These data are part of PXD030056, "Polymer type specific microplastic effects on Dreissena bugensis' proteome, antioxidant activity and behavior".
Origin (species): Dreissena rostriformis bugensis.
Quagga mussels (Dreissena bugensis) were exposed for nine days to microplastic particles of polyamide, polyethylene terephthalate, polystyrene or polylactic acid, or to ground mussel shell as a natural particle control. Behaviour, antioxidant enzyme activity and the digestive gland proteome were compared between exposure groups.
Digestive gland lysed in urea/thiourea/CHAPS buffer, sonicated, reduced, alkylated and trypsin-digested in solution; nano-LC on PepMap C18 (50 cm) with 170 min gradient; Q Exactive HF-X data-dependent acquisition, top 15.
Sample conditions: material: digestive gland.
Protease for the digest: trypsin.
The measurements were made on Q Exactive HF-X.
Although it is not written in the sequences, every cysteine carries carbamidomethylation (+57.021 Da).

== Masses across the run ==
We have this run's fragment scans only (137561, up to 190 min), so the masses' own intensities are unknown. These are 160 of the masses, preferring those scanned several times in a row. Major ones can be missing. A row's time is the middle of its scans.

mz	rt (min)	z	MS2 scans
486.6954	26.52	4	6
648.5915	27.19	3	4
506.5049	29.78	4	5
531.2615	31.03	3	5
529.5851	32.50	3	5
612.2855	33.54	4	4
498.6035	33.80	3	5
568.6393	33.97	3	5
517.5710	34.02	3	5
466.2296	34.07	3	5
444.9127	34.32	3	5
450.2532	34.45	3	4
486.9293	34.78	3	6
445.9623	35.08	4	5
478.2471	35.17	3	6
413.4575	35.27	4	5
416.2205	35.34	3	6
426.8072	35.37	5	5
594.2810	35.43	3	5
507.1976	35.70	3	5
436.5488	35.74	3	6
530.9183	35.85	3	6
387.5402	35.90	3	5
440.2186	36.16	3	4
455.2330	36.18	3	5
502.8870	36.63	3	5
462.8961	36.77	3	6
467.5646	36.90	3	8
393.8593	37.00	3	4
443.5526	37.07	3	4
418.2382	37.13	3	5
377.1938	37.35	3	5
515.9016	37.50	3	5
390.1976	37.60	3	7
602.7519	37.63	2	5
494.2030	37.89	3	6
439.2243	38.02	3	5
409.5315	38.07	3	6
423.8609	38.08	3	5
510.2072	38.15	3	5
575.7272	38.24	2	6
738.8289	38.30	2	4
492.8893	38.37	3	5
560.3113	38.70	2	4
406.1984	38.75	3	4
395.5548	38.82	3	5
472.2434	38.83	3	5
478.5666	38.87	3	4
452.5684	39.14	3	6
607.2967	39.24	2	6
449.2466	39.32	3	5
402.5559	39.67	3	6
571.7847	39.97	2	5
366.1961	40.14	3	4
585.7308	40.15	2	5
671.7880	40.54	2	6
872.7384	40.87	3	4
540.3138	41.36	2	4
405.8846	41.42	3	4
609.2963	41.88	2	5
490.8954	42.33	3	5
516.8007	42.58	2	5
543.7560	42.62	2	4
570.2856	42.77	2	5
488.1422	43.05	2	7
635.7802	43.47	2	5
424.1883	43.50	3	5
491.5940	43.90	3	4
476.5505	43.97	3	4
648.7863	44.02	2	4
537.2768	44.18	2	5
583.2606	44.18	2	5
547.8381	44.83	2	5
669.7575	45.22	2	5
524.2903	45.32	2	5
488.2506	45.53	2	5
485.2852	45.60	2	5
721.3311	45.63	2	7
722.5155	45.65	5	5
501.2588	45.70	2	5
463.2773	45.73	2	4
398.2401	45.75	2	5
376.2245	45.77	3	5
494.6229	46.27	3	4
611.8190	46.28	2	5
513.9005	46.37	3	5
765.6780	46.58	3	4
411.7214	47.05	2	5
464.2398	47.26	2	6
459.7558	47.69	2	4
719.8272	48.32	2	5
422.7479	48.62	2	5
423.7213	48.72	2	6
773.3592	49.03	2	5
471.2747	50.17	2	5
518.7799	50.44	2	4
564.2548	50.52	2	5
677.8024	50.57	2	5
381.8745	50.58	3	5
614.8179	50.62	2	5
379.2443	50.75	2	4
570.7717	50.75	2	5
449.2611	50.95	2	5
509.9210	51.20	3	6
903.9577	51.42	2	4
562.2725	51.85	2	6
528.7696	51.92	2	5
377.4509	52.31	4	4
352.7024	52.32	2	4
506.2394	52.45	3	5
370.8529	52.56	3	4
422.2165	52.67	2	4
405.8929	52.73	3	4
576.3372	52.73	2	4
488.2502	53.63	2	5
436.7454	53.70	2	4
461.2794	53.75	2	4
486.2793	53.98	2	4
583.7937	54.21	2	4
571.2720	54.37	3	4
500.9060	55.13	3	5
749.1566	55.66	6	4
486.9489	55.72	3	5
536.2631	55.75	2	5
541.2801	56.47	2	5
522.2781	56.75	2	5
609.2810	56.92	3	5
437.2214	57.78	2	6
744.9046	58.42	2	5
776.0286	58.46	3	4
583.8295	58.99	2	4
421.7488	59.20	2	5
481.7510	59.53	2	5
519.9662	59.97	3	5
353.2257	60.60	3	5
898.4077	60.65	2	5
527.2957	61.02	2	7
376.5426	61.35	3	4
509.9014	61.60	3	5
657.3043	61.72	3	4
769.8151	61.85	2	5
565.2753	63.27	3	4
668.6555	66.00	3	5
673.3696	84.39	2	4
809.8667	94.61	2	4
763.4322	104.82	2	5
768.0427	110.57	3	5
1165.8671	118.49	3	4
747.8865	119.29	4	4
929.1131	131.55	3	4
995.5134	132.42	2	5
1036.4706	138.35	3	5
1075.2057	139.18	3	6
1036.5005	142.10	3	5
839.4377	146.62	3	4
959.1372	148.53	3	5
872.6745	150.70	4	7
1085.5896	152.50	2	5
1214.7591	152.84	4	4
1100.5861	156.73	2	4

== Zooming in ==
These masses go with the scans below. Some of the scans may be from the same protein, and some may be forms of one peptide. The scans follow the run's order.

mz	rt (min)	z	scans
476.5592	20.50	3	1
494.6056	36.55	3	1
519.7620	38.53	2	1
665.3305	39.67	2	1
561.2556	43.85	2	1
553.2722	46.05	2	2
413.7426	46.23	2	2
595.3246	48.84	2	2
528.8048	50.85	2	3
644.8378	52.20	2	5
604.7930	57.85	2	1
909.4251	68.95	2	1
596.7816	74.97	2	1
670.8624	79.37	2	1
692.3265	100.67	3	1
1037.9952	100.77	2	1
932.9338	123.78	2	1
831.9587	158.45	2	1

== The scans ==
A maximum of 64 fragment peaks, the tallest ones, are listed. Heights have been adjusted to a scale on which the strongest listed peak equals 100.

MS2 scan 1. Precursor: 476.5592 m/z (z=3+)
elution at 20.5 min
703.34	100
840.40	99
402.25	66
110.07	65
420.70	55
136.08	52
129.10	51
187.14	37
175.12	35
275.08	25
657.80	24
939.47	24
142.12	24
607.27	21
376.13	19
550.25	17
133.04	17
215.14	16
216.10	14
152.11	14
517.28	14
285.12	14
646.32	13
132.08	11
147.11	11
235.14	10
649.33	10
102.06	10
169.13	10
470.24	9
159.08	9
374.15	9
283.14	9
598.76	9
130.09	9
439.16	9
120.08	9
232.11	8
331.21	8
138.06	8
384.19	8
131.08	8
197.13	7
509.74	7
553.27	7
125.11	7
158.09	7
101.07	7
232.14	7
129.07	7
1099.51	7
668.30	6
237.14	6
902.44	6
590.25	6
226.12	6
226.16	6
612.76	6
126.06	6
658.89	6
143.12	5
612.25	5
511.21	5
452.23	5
Proposed sequence: no peptide assigned

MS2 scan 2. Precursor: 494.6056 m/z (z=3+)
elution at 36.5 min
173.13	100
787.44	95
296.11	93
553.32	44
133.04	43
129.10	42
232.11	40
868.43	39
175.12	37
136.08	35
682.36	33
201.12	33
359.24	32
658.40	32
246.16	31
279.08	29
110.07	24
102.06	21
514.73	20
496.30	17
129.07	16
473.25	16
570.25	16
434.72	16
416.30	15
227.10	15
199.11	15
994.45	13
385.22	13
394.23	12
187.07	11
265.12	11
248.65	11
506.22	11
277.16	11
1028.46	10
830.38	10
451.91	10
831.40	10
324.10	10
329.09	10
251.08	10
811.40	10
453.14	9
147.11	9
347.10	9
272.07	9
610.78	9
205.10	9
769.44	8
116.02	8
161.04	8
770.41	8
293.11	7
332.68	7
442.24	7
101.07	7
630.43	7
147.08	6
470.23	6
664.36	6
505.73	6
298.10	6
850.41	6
Proposed sequence: no confident match
Seems to contain ions of: CYECGEEGHLAR, 3+, precursor 494.20. Ions: y1 at 175.12, y2 at 246.16, y3 at 359.24, b3 at 453.14, y4 at 496.30, y5 at 553.32, y6 at 682.36, y7 at 811.40, y8 at 868.43, y9 at 1028.46

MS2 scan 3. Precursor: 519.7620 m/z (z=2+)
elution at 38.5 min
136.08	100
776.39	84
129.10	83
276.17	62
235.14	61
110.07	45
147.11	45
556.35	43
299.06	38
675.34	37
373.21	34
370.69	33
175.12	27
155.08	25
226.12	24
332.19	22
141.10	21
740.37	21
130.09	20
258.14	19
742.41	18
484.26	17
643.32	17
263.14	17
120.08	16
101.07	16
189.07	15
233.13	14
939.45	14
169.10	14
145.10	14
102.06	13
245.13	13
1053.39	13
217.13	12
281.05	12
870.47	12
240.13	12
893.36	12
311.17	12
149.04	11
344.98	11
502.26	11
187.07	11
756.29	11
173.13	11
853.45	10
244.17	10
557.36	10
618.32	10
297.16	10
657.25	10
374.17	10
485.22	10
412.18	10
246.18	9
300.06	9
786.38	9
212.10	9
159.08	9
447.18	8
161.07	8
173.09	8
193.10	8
Proposed sequence: VYTGVQDTR
Confidence in the match: 99%
Source protein: Myosin VIIa (DPMN_137001, A0A9D4G100, Dreissena polymorpha)
Fragment matches: Q immonium at 101.07, Y immonium at 136.08, y1 at 175.12, a2 at 235.14, internal TGV-H2O at 240.13, b2-H2O at 245.13, internal TGV at 258.14, y2 at 276.17, y3-NH3 at 374.17, b5-H2O at 502.26, y5 at 618.32, y6 at 675.34, y7 at 776.39, y8 at 939.45

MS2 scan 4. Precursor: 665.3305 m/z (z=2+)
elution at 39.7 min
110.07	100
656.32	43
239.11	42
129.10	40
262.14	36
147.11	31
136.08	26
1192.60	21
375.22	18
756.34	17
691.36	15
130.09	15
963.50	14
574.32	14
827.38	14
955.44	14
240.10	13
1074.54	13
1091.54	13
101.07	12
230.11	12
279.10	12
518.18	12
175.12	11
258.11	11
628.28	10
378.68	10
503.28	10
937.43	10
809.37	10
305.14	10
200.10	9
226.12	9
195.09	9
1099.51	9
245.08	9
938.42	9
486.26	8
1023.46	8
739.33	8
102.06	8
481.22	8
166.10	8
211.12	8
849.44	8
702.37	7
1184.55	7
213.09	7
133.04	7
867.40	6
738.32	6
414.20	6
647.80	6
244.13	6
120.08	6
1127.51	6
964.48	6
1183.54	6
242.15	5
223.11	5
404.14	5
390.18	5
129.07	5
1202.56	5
Proposed sequence: HTQNFQAQLDK
Confidence in the match: 99%
Source protein: Uncharacterized protein (DPMN_194861, A0A9D3Y5T2, Dreissena polymorpha)
Fragment matches: Q immonium at 101.07, H immonium at 110.07, F immonium at 120.08, y1-H2O at 129.10, y1-NH3 at 130.09, y1 at 147.11, internal QA at 200.10, a2 at 211.12, internal TQ at 230.11, b2 at 239.11, internal QL at 242.15, y2-H2O at 244.13, y2 at 262.14, y3 at 375.22, b6(2+) at 378.68, internal QNF at 390.18, b7(2+) at 414.20, b4 at 481.22, y4-NH3 at 486.26, y4 at 503.28, y5 at 574.32, b5 at 628.28, precursor-H2O(2+) at 656.32, b6-H2O at 738.32, b6 at 756.34, b7-H2O at 809.37, b7 at 827.38, b8-H2O at 937.43, b8-NH3 at 938.42, b8 at 955.44, y8 at 963.50, y9 at 1091.54, b10 at 1183.54, b10 isotope at 1184.55, y10 at 1192.60

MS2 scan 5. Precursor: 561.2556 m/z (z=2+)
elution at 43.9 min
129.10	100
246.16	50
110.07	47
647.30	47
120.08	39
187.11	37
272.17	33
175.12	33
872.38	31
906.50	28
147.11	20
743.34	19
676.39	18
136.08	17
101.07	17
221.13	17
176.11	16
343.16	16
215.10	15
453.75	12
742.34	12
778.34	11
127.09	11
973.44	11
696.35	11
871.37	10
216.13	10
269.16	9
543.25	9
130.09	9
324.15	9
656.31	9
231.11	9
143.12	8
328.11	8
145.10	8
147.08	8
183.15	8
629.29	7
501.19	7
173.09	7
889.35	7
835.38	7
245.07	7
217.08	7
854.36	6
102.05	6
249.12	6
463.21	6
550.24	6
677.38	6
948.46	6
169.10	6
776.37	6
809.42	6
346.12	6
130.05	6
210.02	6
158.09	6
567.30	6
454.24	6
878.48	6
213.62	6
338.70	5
Proposed sequence: DVQMPSSNDK picked at isotope +1
Confidence in the match: 90%
Source protein: SSD domain-containing protein (DPMN_069915, A0A9D4BX38, Dreissena polymorpha)
Fragment matches: Q immonium at 101.07, y1-H2O at 129.10, y1-NH3 at 130.09, y1 at 147.11, a2 at 187.11, b2 at 215.10, y6(2+) at 324.15, b3 at 343.16, y6-H2O at 629.29, y6 at 647.30, y7 at 778.34

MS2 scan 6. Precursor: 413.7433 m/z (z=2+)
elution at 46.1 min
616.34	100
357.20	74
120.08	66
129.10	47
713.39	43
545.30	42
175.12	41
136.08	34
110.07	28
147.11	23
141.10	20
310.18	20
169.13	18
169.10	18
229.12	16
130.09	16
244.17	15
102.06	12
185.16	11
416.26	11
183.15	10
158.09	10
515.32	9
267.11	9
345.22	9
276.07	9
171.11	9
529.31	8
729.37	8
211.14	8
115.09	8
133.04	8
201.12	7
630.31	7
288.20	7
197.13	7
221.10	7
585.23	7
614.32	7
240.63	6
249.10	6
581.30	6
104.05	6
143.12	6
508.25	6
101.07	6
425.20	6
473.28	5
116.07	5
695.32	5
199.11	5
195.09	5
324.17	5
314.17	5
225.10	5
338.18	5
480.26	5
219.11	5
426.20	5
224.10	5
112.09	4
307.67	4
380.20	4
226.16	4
Proposed sequence: LPAEQLR
Confidence in the match: 95%
Source protein: VWFA domain-containing protein (DPMN_113921, A0A9D4KIA2, Dreissena polymorpha)
Fragment matches: Q immonium at 101.07, E immonium at 102.06, R-NH3 immonium at 112.09, y1-NH3 at 158.09, y1 at 175.12, a2 at 183.15, b2 at 211.14, y2 at 288.20, y6(2+) at 357.20, y3 at 416.26, internal PAEQ at 426.20, y4 at 545.30, y5 at 616.34, y6 at 713.39

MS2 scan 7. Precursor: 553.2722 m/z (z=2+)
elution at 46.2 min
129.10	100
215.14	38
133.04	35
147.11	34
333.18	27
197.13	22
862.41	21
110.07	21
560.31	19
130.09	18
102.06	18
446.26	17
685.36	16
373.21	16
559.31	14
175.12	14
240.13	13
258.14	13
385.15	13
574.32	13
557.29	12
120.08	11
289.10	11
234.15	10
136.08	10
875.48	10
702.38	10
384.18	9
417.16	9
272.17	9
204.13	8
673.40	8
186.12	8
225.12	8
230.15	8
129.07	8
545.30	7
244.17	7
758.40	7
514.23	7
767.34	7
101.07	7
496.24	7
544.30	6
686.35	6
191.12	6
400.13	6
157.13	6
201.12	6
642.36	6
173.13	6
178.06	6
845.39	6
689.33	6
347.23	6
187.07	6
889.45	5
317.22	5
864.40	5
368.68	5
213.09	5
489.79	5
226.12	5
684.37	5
Proposed sequence: ELCQQLGEK picked at isotope +1
Confidence in the match: 99%
Source protein: Myosin VIIa (DPMN_137001, A0A9D4G100, Dreissena polymorpha)
Fragment matches: Q immonium at 101.07, a1 at 102.06, y1-H2O at 129.10, y1-NH3 at 130.09, C(cam) immonium at 133.04, y1 at 147.11, a2 at 215.14, b2-H2O at 225.12, y2-H2O at 258.14, y3 at 333.18, b3-H2O at 385.15, internal CQQ at 417.16, y4 at 446.26, y5-NH3 at 557.29, y5 at 574.32, y6-H2O at 684.37, y6-NH3 at 685.36, y6 at 702.38, y7-NH3 at 845.39, y7 at 862.41

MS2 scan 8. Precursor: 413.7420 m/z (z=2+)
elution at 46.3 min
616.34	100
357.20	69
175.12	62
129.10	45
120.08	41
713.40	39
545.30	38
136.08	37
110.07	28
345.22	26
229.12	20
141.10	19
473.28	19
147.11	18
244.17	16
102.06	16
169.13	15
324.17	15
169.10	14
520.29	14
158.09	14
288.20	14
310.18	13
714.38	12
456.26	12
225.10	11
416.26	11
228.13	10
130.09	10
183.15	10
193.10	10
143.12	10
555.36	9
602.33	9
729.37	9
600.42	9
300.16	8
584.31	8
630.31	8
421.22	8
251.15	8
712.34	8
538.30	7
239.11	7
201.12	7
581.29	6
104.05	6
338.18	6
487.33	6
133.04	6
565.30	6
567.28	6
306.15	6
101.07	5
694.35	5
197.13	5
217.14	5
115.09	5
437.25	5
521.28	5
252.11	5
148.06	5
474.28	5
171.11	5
Same precursor as scan 6 and at about the same time. Recurring here: scan 6's y1, y2, y3, y4, y5, y6 and y6(2+).
Proposed sequence: LPAEQLR
Confidence in the match: 95%
Source protein: VWFA domain-containing protein (DPMN_113921, A0A9D4KIA2, Dreissena polymorpha)
Fragment matches: Q immonium at 101.07, E immonium at 102.06, y1-NH3 at 158.09, y1 at 175.12, a2 at 183.15, y2 at 288.20, y5-NH3(2+) at 300.16, y6(2+) at 357.20, y3 at 416.26, y4 at 545.30, y5 at 616.34, y6 at 713.40

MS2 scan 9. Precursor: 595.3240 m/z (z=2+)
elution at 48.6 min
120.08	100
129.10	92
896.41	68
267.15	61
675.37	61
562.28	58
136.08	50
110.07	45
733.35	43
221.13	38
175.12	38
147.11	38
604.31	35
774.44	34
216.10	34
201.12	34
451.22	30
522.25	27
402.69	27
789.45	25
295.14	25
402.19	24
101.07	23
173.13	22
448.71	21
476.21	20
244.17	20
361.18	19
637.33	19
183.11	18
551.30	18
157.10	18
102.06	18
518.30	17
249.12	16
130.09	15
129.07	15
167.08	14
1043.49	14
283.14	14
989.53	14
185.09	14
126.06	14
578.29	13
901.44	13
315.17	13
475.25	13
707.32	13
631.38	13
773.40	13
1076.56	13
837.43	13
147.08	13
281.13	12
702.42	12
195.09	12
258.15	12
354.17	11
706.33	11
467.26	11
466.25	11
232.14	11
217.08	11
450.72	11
Proposed sequence: LSSQVISAQEK
Confidence in the match: 99%
Source protein: Nucleoprotein TPR/MLP1-2 domain-containing protein (DPMN_082895, A0A9D4BAK3, Dreissena polymorpha)
Fragment matches: Q immonium at 101.07, E immonium at 102.06, y1-H2O at 129.10, y1-NH3 at 130.09, y1 at 147.11, a2 at 173.13, b2-H2O at 183.11, b2 at 201.12, y2-H2O at 258.15, internal SQV at 315.17, y4 at 475.25, y5 at 562.28, y6 at 675.37, y7 at 774.44, y9 at 989.53, y10 at 1076.56

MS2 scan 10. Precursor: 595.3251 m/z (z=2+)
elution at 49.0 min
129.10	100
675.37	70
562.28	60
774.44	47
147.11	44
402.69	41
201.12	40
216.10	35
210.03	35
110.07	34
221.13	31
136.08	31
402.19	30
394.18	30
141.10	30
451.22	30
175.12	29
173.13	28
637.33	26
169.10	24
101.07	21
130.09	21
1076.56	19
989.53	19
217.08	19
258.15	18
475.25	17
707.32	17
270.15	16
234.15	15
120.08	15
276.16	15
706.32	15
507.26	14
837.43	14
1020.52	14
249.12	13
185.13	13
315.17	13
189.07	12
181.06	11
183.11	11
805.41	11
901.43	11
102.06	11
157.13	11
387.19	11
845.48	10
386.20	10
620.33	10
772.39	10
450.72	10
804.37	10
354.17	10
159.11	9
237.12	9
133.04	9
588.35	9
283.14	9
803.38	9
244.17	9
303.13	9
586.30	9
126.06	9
Same precursor as scan 9 and at about the same time. Shared peaks include scan 9's b2, y1, y4, y5, y6, y7, y9 and y10.
Proposed sequence: LSSQVISAQEK
Confidence in the match: 99%
Source protein: Nucleoprotein TPR/MLP1-2 domain-containing protein (DPMN_082895, A0A9D4BAK3, Dreissena polymorpha)
Fragment matches: Q immonium at 101.07, E immonium at 102.06, y1-H2O at 129.10, y1-NH3 at 130.09, y1 at 147.11, a2 at 173.13, b2-H2O at 183.11, b2 at 201.12, y2-H2O at 258.15, b3-H2O at 270.15, y2 at 276.16, internal SSQ at 303.13, internal SQV at 315.17, y3-H2O at 386.20, y3-NH3 at 387.19, y4 at 475.25, y5 at 562.28, y6 at 675.37, y7 at 774.44, y9 at 989.53, y10 at 1076.56

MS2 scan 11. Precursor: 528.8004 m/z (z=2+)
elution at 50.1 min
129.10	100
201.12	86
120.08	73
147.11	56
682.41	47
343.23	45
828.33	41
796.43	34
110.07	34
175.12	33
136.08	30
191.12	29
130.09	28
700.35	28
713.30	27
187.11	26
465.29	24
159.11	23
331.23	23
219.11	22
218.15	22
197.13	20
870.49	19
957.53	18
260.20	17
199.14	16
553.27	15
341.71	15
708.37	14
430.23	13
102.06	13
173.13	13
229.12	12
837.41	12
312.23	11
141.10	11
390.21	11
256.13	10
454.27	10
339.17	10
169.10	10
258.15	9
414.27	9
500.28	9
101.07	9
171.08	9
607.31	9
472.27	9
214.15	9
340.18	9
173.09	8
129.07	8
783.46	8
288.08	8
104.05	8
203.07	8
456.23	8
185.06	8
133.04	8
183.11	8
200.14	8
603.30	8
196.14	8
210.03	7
Proposed sequence: VSSTPIEPVK
Confidence in the match: 99%
Source protein: Nucleoprotein TPR/MLP1-2 domain-containing protein (DPMN_082895, A0A9D4BAK3, Dreissena polymorpha)
Fragment matches: E immonium at 102.06, y1-H2O at 129.10, y1-NH3 at 130.09, y1 at 147.11, a2 at 159.11, b2-H2O at 169.10, b2 at 187.11, b3-H2O at 256.13, y6(2+) at 341.71, y3 at 343.23, y4-H2O at 454.27, y4 at 472.27, y6 at 682.41, y7 at 783.46, y8 at 870.49, y9 at 957.53

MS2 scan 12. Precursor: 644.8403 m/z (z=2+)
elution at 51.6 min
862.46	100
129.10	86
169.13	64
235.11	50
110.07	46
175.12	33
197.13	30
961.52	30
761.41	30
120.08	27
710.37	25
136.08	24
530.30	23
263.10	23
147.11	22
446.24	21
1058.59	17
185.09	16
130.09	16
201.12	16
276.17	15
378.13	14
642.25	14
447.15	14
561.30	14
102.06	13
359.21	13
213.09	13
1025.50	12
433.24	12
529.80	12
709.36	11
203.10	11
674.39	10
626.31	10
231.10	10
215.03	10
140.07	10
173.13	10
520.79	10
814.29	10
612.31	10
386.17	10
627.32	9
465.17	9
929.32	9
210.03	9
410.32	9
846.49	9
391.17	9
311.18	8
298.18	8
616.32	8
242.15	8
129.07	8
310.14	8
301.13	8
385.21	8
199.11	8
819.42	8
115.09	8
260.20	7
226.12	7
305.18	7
Proposed sequence: ETPVTSIQQSAK
Confidence in the match: 99%
Source protein: Nucleoprotein TPR/MLP1-2 domain-containing protein (DPMN_082895, A0A9D4BAK3, Dreissena polymorpha)
Fragment matches: a1 at 102.06, y1-H2O at 129.10, y1-NH3 at 130.09, y1 at 147.11, y2-NH3 at 201.12, a2 at 203.10, b2-H2O at 213.09, b2 at 231.10, internal TPV at 298.18, y3 at 305.18, b3-H2O at 310.14, internal PVTS at 385.21, y4 at 433.24, y10-H2O(2+) at 520.79, y10(2+) at 529.80, y5 at 561.30, y6 at 674.39, b7-H2O at 710.37, y7 at 761.41, y8 at 862.46, y9 at 961.52, y10 at 1058.59

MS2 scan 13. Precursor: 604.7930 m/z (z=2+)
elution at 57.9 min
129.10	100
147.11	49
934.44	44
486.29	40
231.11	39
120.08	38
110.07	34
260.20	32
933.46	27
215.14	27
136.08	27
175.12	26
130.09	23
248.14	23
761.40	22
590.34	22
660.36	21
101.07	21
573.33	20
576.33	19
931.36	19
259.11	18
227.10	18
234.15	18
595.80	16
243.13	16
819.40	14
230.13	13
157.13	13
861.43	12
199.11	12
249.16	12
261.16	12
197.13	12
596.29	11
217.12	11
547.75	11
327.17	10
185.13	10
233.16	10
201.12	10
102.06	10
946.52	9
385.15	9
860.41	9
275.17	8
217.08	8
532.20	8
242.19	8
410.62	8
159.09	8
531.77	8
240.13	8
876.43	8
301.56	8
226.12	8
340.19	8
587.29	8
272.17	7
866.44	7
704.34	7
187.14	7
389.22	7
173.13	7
Proposed sequence: QFGDTSSPEIK
Confidence in the match: 99%
Source protein: Uncharacterized protein (DPMN_194861, A0A9D3Y5T2, Dreissena polymorpha)
Fragment matches: a1 at 101.07, E immonium at 102.06, F immonium at 120.08, y1-H2O at 129.10, y1-NH3 at 130.09, y1 at 147.11, y2-H2O at 242.19, a2 at 248.14, b2-NH3 at 259.11, y2 at 260.20, internal PEI at 340.19, y4 at 486.29, b5-NH3 at 532.20, y5 at 573.33, precursor-H2O(2+) at 595.80, precursor-NH3(2+) at 596.29, y6 at 660.36, y7 at 761.40, y8 at 876.43, y9 at 933.46

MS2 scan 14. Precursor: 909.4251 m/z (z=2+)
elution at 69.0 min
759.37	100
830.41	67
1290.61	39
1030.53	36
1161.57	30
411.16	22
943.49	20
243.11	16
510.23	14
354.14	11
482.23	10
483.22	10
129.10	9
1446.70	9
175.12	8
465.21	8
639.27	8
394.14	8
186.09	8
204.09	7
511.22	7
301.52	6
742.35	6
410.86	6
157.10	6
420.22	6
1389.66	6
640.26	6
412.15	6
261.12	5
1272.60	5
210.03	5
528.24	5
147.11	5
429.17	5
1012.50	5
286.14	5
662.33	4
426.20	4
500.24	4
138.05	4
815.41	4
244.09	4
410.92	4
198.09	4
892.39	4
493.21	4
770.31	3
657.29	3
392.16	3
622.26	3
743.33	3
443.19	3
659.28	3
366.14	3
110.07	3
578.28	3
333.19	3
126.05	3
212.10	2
Proposed sequence: EGGQGVEMSIAPGNASSAR
Confidence in the match: 99%
Source protein: PCI domain-containing protein (DPMN_026944, A0A9D4LW45, Dreissena polymorpha)
Fragment matches: internal GV-CO at 129.10, internal GV at 157.10, y1 at 175.12, internal GQ at 186.09, internal GGQ at 243.11, b3 at 244.09, internal GVE at 286.14, y3 at 333.19, b4-H2O at 354.14, b5-H2O at 411.16, b5-NH3 at 412.15, y4 at 420.22, b5 at 429.17, a6 at 500.24, b6-H2O at 510.23, b6 at 528.24, b7-H2O at 639.27, b7-NH3 at 640.26, b7 at 657.29, y7 at 662.33, y8-NH3 at 742.35, y8 at 759.37, b8-H2O at 770.31, y9 at 830.41, y10 at 943.49, y11-H2O at 1012.50, y11 at 1030.53, y12 at 1161.57, y13-H2O at 1272.60, y13 at 1290.61, y14 at 1389.66, y15 at 1446.70

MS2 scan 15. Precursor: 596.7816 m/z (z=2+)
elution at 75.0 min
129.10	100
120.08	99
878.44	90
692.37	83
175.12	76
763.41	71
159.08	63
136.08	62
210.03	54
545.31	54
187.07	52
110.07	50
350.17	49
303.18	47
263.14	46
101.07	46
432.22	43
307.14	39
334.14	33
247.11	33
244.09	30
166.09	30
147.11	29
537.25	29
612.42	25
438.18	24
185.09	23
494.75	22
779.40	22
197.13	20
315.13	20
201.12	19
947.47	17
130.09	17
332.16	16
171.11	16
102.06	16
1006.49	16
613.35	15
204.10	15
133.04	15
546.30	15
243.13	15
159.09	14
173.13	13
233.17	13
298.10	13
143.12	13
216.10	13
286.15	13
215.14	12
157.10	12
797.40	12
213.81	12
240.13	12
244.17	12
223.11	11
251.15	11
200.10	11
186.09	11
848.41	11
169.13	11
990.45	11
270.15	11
Proposed sequence: DAQDAFLEQR
Confidence in the match: 99%
Source protein: Myosin VIIa (DPMN_137001, A0A9D4G100, Dreissena polymorpha)
Fragment matches: Q immonium at 101.07, E immonium at 102.06, F immonium at 120.08, a2 at 159.08, y1 at 175.12, b2 at 187.07, y2-NH3 at 286.15, b3-NH3 at 298.10, y2 at 303.18, b3 at 315.13, internal DAF at 334.14, y3 at 432.22, y8-H2O(2+) at 494.75, y4 at 545.31, y5 at 692.37, y6 at 763.41, y7 at 878.44, y8 at 1006.49

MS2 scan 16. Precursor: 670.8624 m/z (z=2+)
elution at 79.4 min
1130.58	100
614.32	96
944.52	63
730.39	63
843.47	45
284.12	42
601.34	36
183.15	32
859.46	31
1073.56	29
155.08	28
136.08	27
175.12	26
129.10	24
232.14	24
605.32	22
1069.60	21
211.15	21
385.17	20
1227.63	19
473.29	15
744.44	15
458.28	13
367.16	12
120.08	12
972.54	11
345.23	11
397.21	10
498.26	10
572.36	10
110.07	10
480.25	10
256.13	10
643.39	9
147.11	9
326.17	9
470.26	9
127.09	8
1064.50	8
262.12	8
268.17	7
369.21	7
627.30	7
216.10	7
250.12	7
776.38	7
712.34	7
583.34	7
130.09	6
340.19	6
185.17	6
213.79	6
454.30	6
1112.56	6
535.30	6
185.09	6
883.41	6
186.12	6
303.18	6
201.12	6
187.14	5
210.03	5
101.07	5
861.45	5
Proposed sequence: LPGETLEQQIGR
Confidence in the match: 99%
Source protein: SSD domain-containing protein (DPMN_069915, A0A9D4BX38, Dreissena polymorpha)
Fragment matches: Q immonium at 101.07, internal PG-CO at 127.09, internal PG at 155.08, y1 at 175.12, a2 at 183.15, b2 at 211.15, y2 at 232.14, b3 at 268.17, internal PGE at 284.12, y3 at 345.23, a4 at 369.21, internal PGET at 385.17, b4 at 397.21, a5 at 470.26, y4 at 473.29, b5-H2O at 480.25, b5 at 498.26, y5 at 601.34, y11-H2O(2+) at 605.32, y11(2+) at 614.32, internal PGETLE at 627.30, y6 at 730.39, y7 at 843.47, y8 at 944.52, y9 at 1073.56, y10-H2O at 1112.56, y10 at 1130.58, y11 at 1227.63

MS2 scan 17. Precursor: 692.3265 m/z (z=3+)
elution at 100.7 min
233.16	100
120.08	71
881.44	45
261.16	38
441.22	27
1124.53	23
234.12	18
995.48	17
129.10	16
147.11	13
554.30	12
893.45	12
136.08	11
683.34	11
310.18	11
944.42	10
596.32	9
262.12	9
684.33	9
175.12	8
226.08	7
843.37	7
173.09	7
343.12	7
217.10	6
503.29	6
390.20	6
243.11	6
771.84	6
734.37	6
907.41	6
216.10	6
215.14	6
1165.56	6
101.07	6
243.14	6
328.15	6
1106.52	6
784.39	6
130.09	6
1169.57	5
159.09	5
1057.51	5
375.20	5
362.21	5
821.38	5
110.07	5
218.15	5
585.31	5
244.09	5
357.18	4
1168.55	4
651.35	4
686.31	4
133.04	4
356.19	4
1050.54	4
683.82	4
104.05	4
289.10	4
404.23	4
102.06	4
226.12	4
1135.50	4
Proposed sequence: NFLNQICQLTCSPHQSK
Confidence in the match: 90%
Source protein: SSD domain-containing protein (DPMN_069915, A0A9D4BX38, Dreissena polymorpha)
Fragment matches: Q immonium at 101.07, H immonium at 110.07, F immonium at 120.08, y1-H2O at 129.10, y1-NH3 at 130.09, C(cam) immonium at 133.04, y1 at 147.11, y3-NH3(2+) at 173.09, a2 at 234.12, b2 at 262.12, internal LNQ at 356.19, y3 at 362.21, b3 at 375.20, y5 at 596.32, y6 at 683.34, y7 at 843.37, y8 at 944.42, y9 at 1057.51, y10-NH3 at 1168.55

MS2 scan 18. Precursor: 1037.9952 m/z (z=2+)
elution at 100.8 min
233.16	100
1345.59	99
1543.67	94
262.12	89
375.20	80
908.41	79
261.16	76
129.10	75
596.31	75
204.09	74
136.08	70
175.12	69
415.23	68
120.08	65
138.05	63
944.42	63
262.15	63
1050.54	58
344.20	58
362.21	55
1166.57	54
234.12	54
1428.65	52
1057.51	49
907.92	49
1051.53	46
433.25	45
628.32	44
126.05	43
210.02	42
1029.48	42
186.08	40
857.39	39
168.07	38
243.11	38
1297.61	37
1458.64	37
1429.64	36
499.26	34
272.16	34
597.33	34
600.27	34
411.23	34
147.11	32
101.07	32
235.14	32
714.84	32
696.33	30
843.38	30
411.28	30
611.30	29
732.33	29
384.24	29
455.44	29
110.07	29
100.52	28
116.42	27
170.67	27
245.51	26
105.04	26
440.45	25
The same neutral mass as scan 17, in a different charge state and at about the same time. Shared peaks include that scan's b2, b3, y1, y3, y5, y7, y8 and y9.
Proposed sequence: NFLNQICQLTCSPHQSK
Confidence in the match: 99%
Source protein: SSD domain-containing protein (DPMN_069915, A0A9D4BX38, Dreissena polymorpha)
Fragment matches: Q immonium at 101.07, H immonium at 110.07, F immonium at 120.08, y1-H2O at 129.10, y1 at 147.11, a2 at 234.12, b2 at 262.12, y3-H2O at 344.20, y3 at 362.21, b3 at 375.20, y4 at 499.26, y5 at 596.31, b5-NH3 at 600.27, y7 at 843.38, b14(2+) at 857.39, y8 at 944.42, precursor-NH3(2+) at 1029.48, y9 at 1057.51, y11 at 1345.59

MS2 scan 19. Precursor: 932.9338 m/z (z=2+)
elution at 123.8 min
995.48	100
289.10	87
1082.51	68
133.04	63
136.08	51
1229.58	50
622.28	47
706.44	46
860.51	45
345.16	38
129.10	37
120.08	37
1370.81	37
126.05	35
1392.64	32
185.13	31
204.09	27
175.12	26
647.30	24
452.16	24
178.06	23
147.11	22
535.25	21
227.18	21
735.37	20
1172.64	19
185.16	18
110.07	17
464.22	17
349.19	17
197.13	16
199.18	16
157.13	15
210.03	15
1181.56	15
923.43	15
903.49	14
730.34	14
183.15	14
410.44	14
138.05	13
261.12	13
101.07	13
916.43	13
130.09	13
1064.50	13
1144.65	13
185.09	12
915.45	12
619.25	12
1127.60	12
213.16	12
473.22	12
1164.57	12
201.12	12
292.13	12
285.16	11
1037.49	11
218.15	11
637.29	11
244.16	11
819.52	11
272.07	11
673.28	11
Proposed sequence: ALCQYFSPYLSADMAK
Confidence in the match: 99%
Source protein: PCI domain-containing protein (DPMN_026944, A0A9D4LW45, Dreissena polymorpha)
Fragment matches: Q immonium at 101.07, F immonium at 120.08, y1-H2O at 129.10, y1-NH3 at 130.09, C(cam) immonium at 133.04, Y immonium at 136.08, y1 at 147.11, a2 at 157.13, internal SP at 185.09, b2 at 185.13, y2-NH3 at 201.12, y2 at 218.15, internal PY at 261.12, internal CQ at 289.10, internal QY at 292.13, b3 at 345.16, y3 at 349.19, internal CQY at 452.16, y4 at 464.22, b4 at 473.22, y5 at 535.25, b5-NH3 at 619.25, y6 at 622.28, internal PYLSAD at 647.30, y7 at 735.37, y9 at 995.48, y10-H2O at 1064.50, y10 at 1082.51, y11 at 1229.58, y12 at 1392.64

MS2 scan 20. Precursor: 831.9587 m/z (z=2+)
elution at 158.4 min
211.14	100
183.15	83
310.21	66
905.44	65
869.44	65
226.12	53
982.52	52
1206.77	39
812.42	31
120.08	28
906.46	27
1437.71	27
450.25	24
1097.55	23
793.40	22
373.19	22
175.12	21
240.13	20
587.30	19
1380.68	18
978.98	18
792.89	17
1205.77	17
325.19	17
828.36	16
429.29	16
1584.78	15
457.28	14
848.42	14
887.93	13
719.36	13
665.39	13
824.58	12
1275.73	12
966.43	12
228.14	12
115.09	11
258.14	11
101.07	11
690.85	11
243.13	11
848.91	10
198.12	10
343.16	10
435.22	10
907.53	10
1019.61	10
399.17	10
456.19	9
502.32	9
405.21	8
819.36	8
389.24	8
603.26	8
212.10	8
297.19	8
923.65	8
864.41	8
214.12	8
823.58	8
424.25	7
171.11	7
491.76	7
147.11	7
Proposed sequence: GSIEGAQILQYLLEK picked at isotope +1
Confidence in the match: 85%
Alternatives: something else [15%]
Source protein: Myosin VIIa (DPMN_137001, A0A9D4G100, Dreissena polymorpha)
Fragment matches: Q immonium at 101.07, y1 at 147.11, b3-H2O at 240.13, b3 at 258.14, y3 at 389.24, y4 at 502.32, y5 at 665.39, y8 at 1019.61, y11 at 1275.73

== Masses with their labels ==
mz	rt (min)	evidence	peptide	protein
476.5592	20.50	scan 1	unknown	-
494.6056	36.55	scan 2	unknown	-
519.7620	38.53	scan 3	VYTGVQDTR	Myosin VIIa (A0A9D4G100)
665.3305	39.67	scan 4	HTQNFQAQLDK	Uncharacterized protein (A0A9D3Y5T2)
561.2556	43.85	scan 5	DVQMPSSNDK picked at isotope +1	SSD domain-containing protein (A0A9D4BX38)
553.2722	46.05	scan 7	ELCQQLGEK picked at isotope +1	Myosin VIIa (A0A9D4G100)
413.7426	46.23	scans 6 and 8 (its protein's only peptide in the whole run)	LPAEQLR	VWFA domain-containing protein (A0A9D4KIA2) (rests on one peptide)
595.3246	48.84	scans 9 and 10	LSSQVISAQEK	Nucleoprotein TPR/MLP1-2 domain-containing protein (A0A9D4BAK3)
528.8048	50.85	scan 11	VSSTPIEPVK	Nucleoprotein TPR/MLP1-2 domain-containing protein (A0A9D4BAK3)
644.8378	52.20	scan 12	ETPVTSIQQSAK	Nucleoprotein TPR/MLP1-2 domain-containing protein (A0A9D4BAK3)
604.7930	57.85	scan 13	QFGDTSSPEIK	Uncharacterized protein (A0A9D3Y5T2)
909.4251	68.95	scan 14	EGGQGVEMSIAPGNASSAR	PCI domain-containing protein (A0A9D4LW45)
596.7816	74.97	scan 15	DAQDAFLEQR	Myosin VIIa (A0A9D4G100)
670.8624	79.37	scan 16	LPGETLEQQIGR	SSD domain-containing protein (A0A9D4BX38)
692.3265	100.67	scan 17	NFLNQICQLTCSPHQSK	SSD domain-containing protein (A0A9D4BX38)
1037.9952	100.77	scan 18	NFLNQICQLTCSPHQSK	SSD domain-containing protein (A0A9D4BX38)
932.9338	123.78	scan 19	ALCQYFSPYLSADMAK	PCI domain-containing protein (A0A9D4LW45)
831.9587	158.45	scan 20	GSIEGAQILQYLLEK picked at isotope +1	Myosin VIIa (A0A9D4G100)

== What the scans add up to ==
- Scans 3, 7, 15 and 20: 4 peptides of Myosin VIIa (DPMN_137001, A0A9D4G100, Dreissena polymorpha). These scans cover residues 217-231, 720-729, 1048-1056 and 1281-1289 of its 1822 residues.
- Scans 4 and 13: 2 peptides of Uncharacterized protein (DPMN_194861, A0A9D3Y5T2, Dreissena polymorpha). These scans cover residues 21-31 and 64-74 of its 83 residues.
- Scans 5, 16, 17 and 18: 3 peptides of SSD domain-containing protein (DPMN_069915, A0A9D4BX38, Dreissena polymorpha). These scans cover residues 116-132, 698-707 and 1268-1279 of its 1850 residues.
- Scans 9, 10, 11 and 12: 3 peptides of Nucleoprotein TPR/MLP1-2 domain-containing protein (DPMN_082895, A0A9D4BAK3, Dreissena polymorpha). These scans cover residues 536-546, 1119-1128 and 1255-1266 of its 1800 residues.
- Scans 14 and 19: 2 peptides of PCI domain-containing protein (DPMN_026944, A0A9D4LW45, Dreissena polymorpha). These scans cover residues 149-164 and 248-266 of its 267 residues.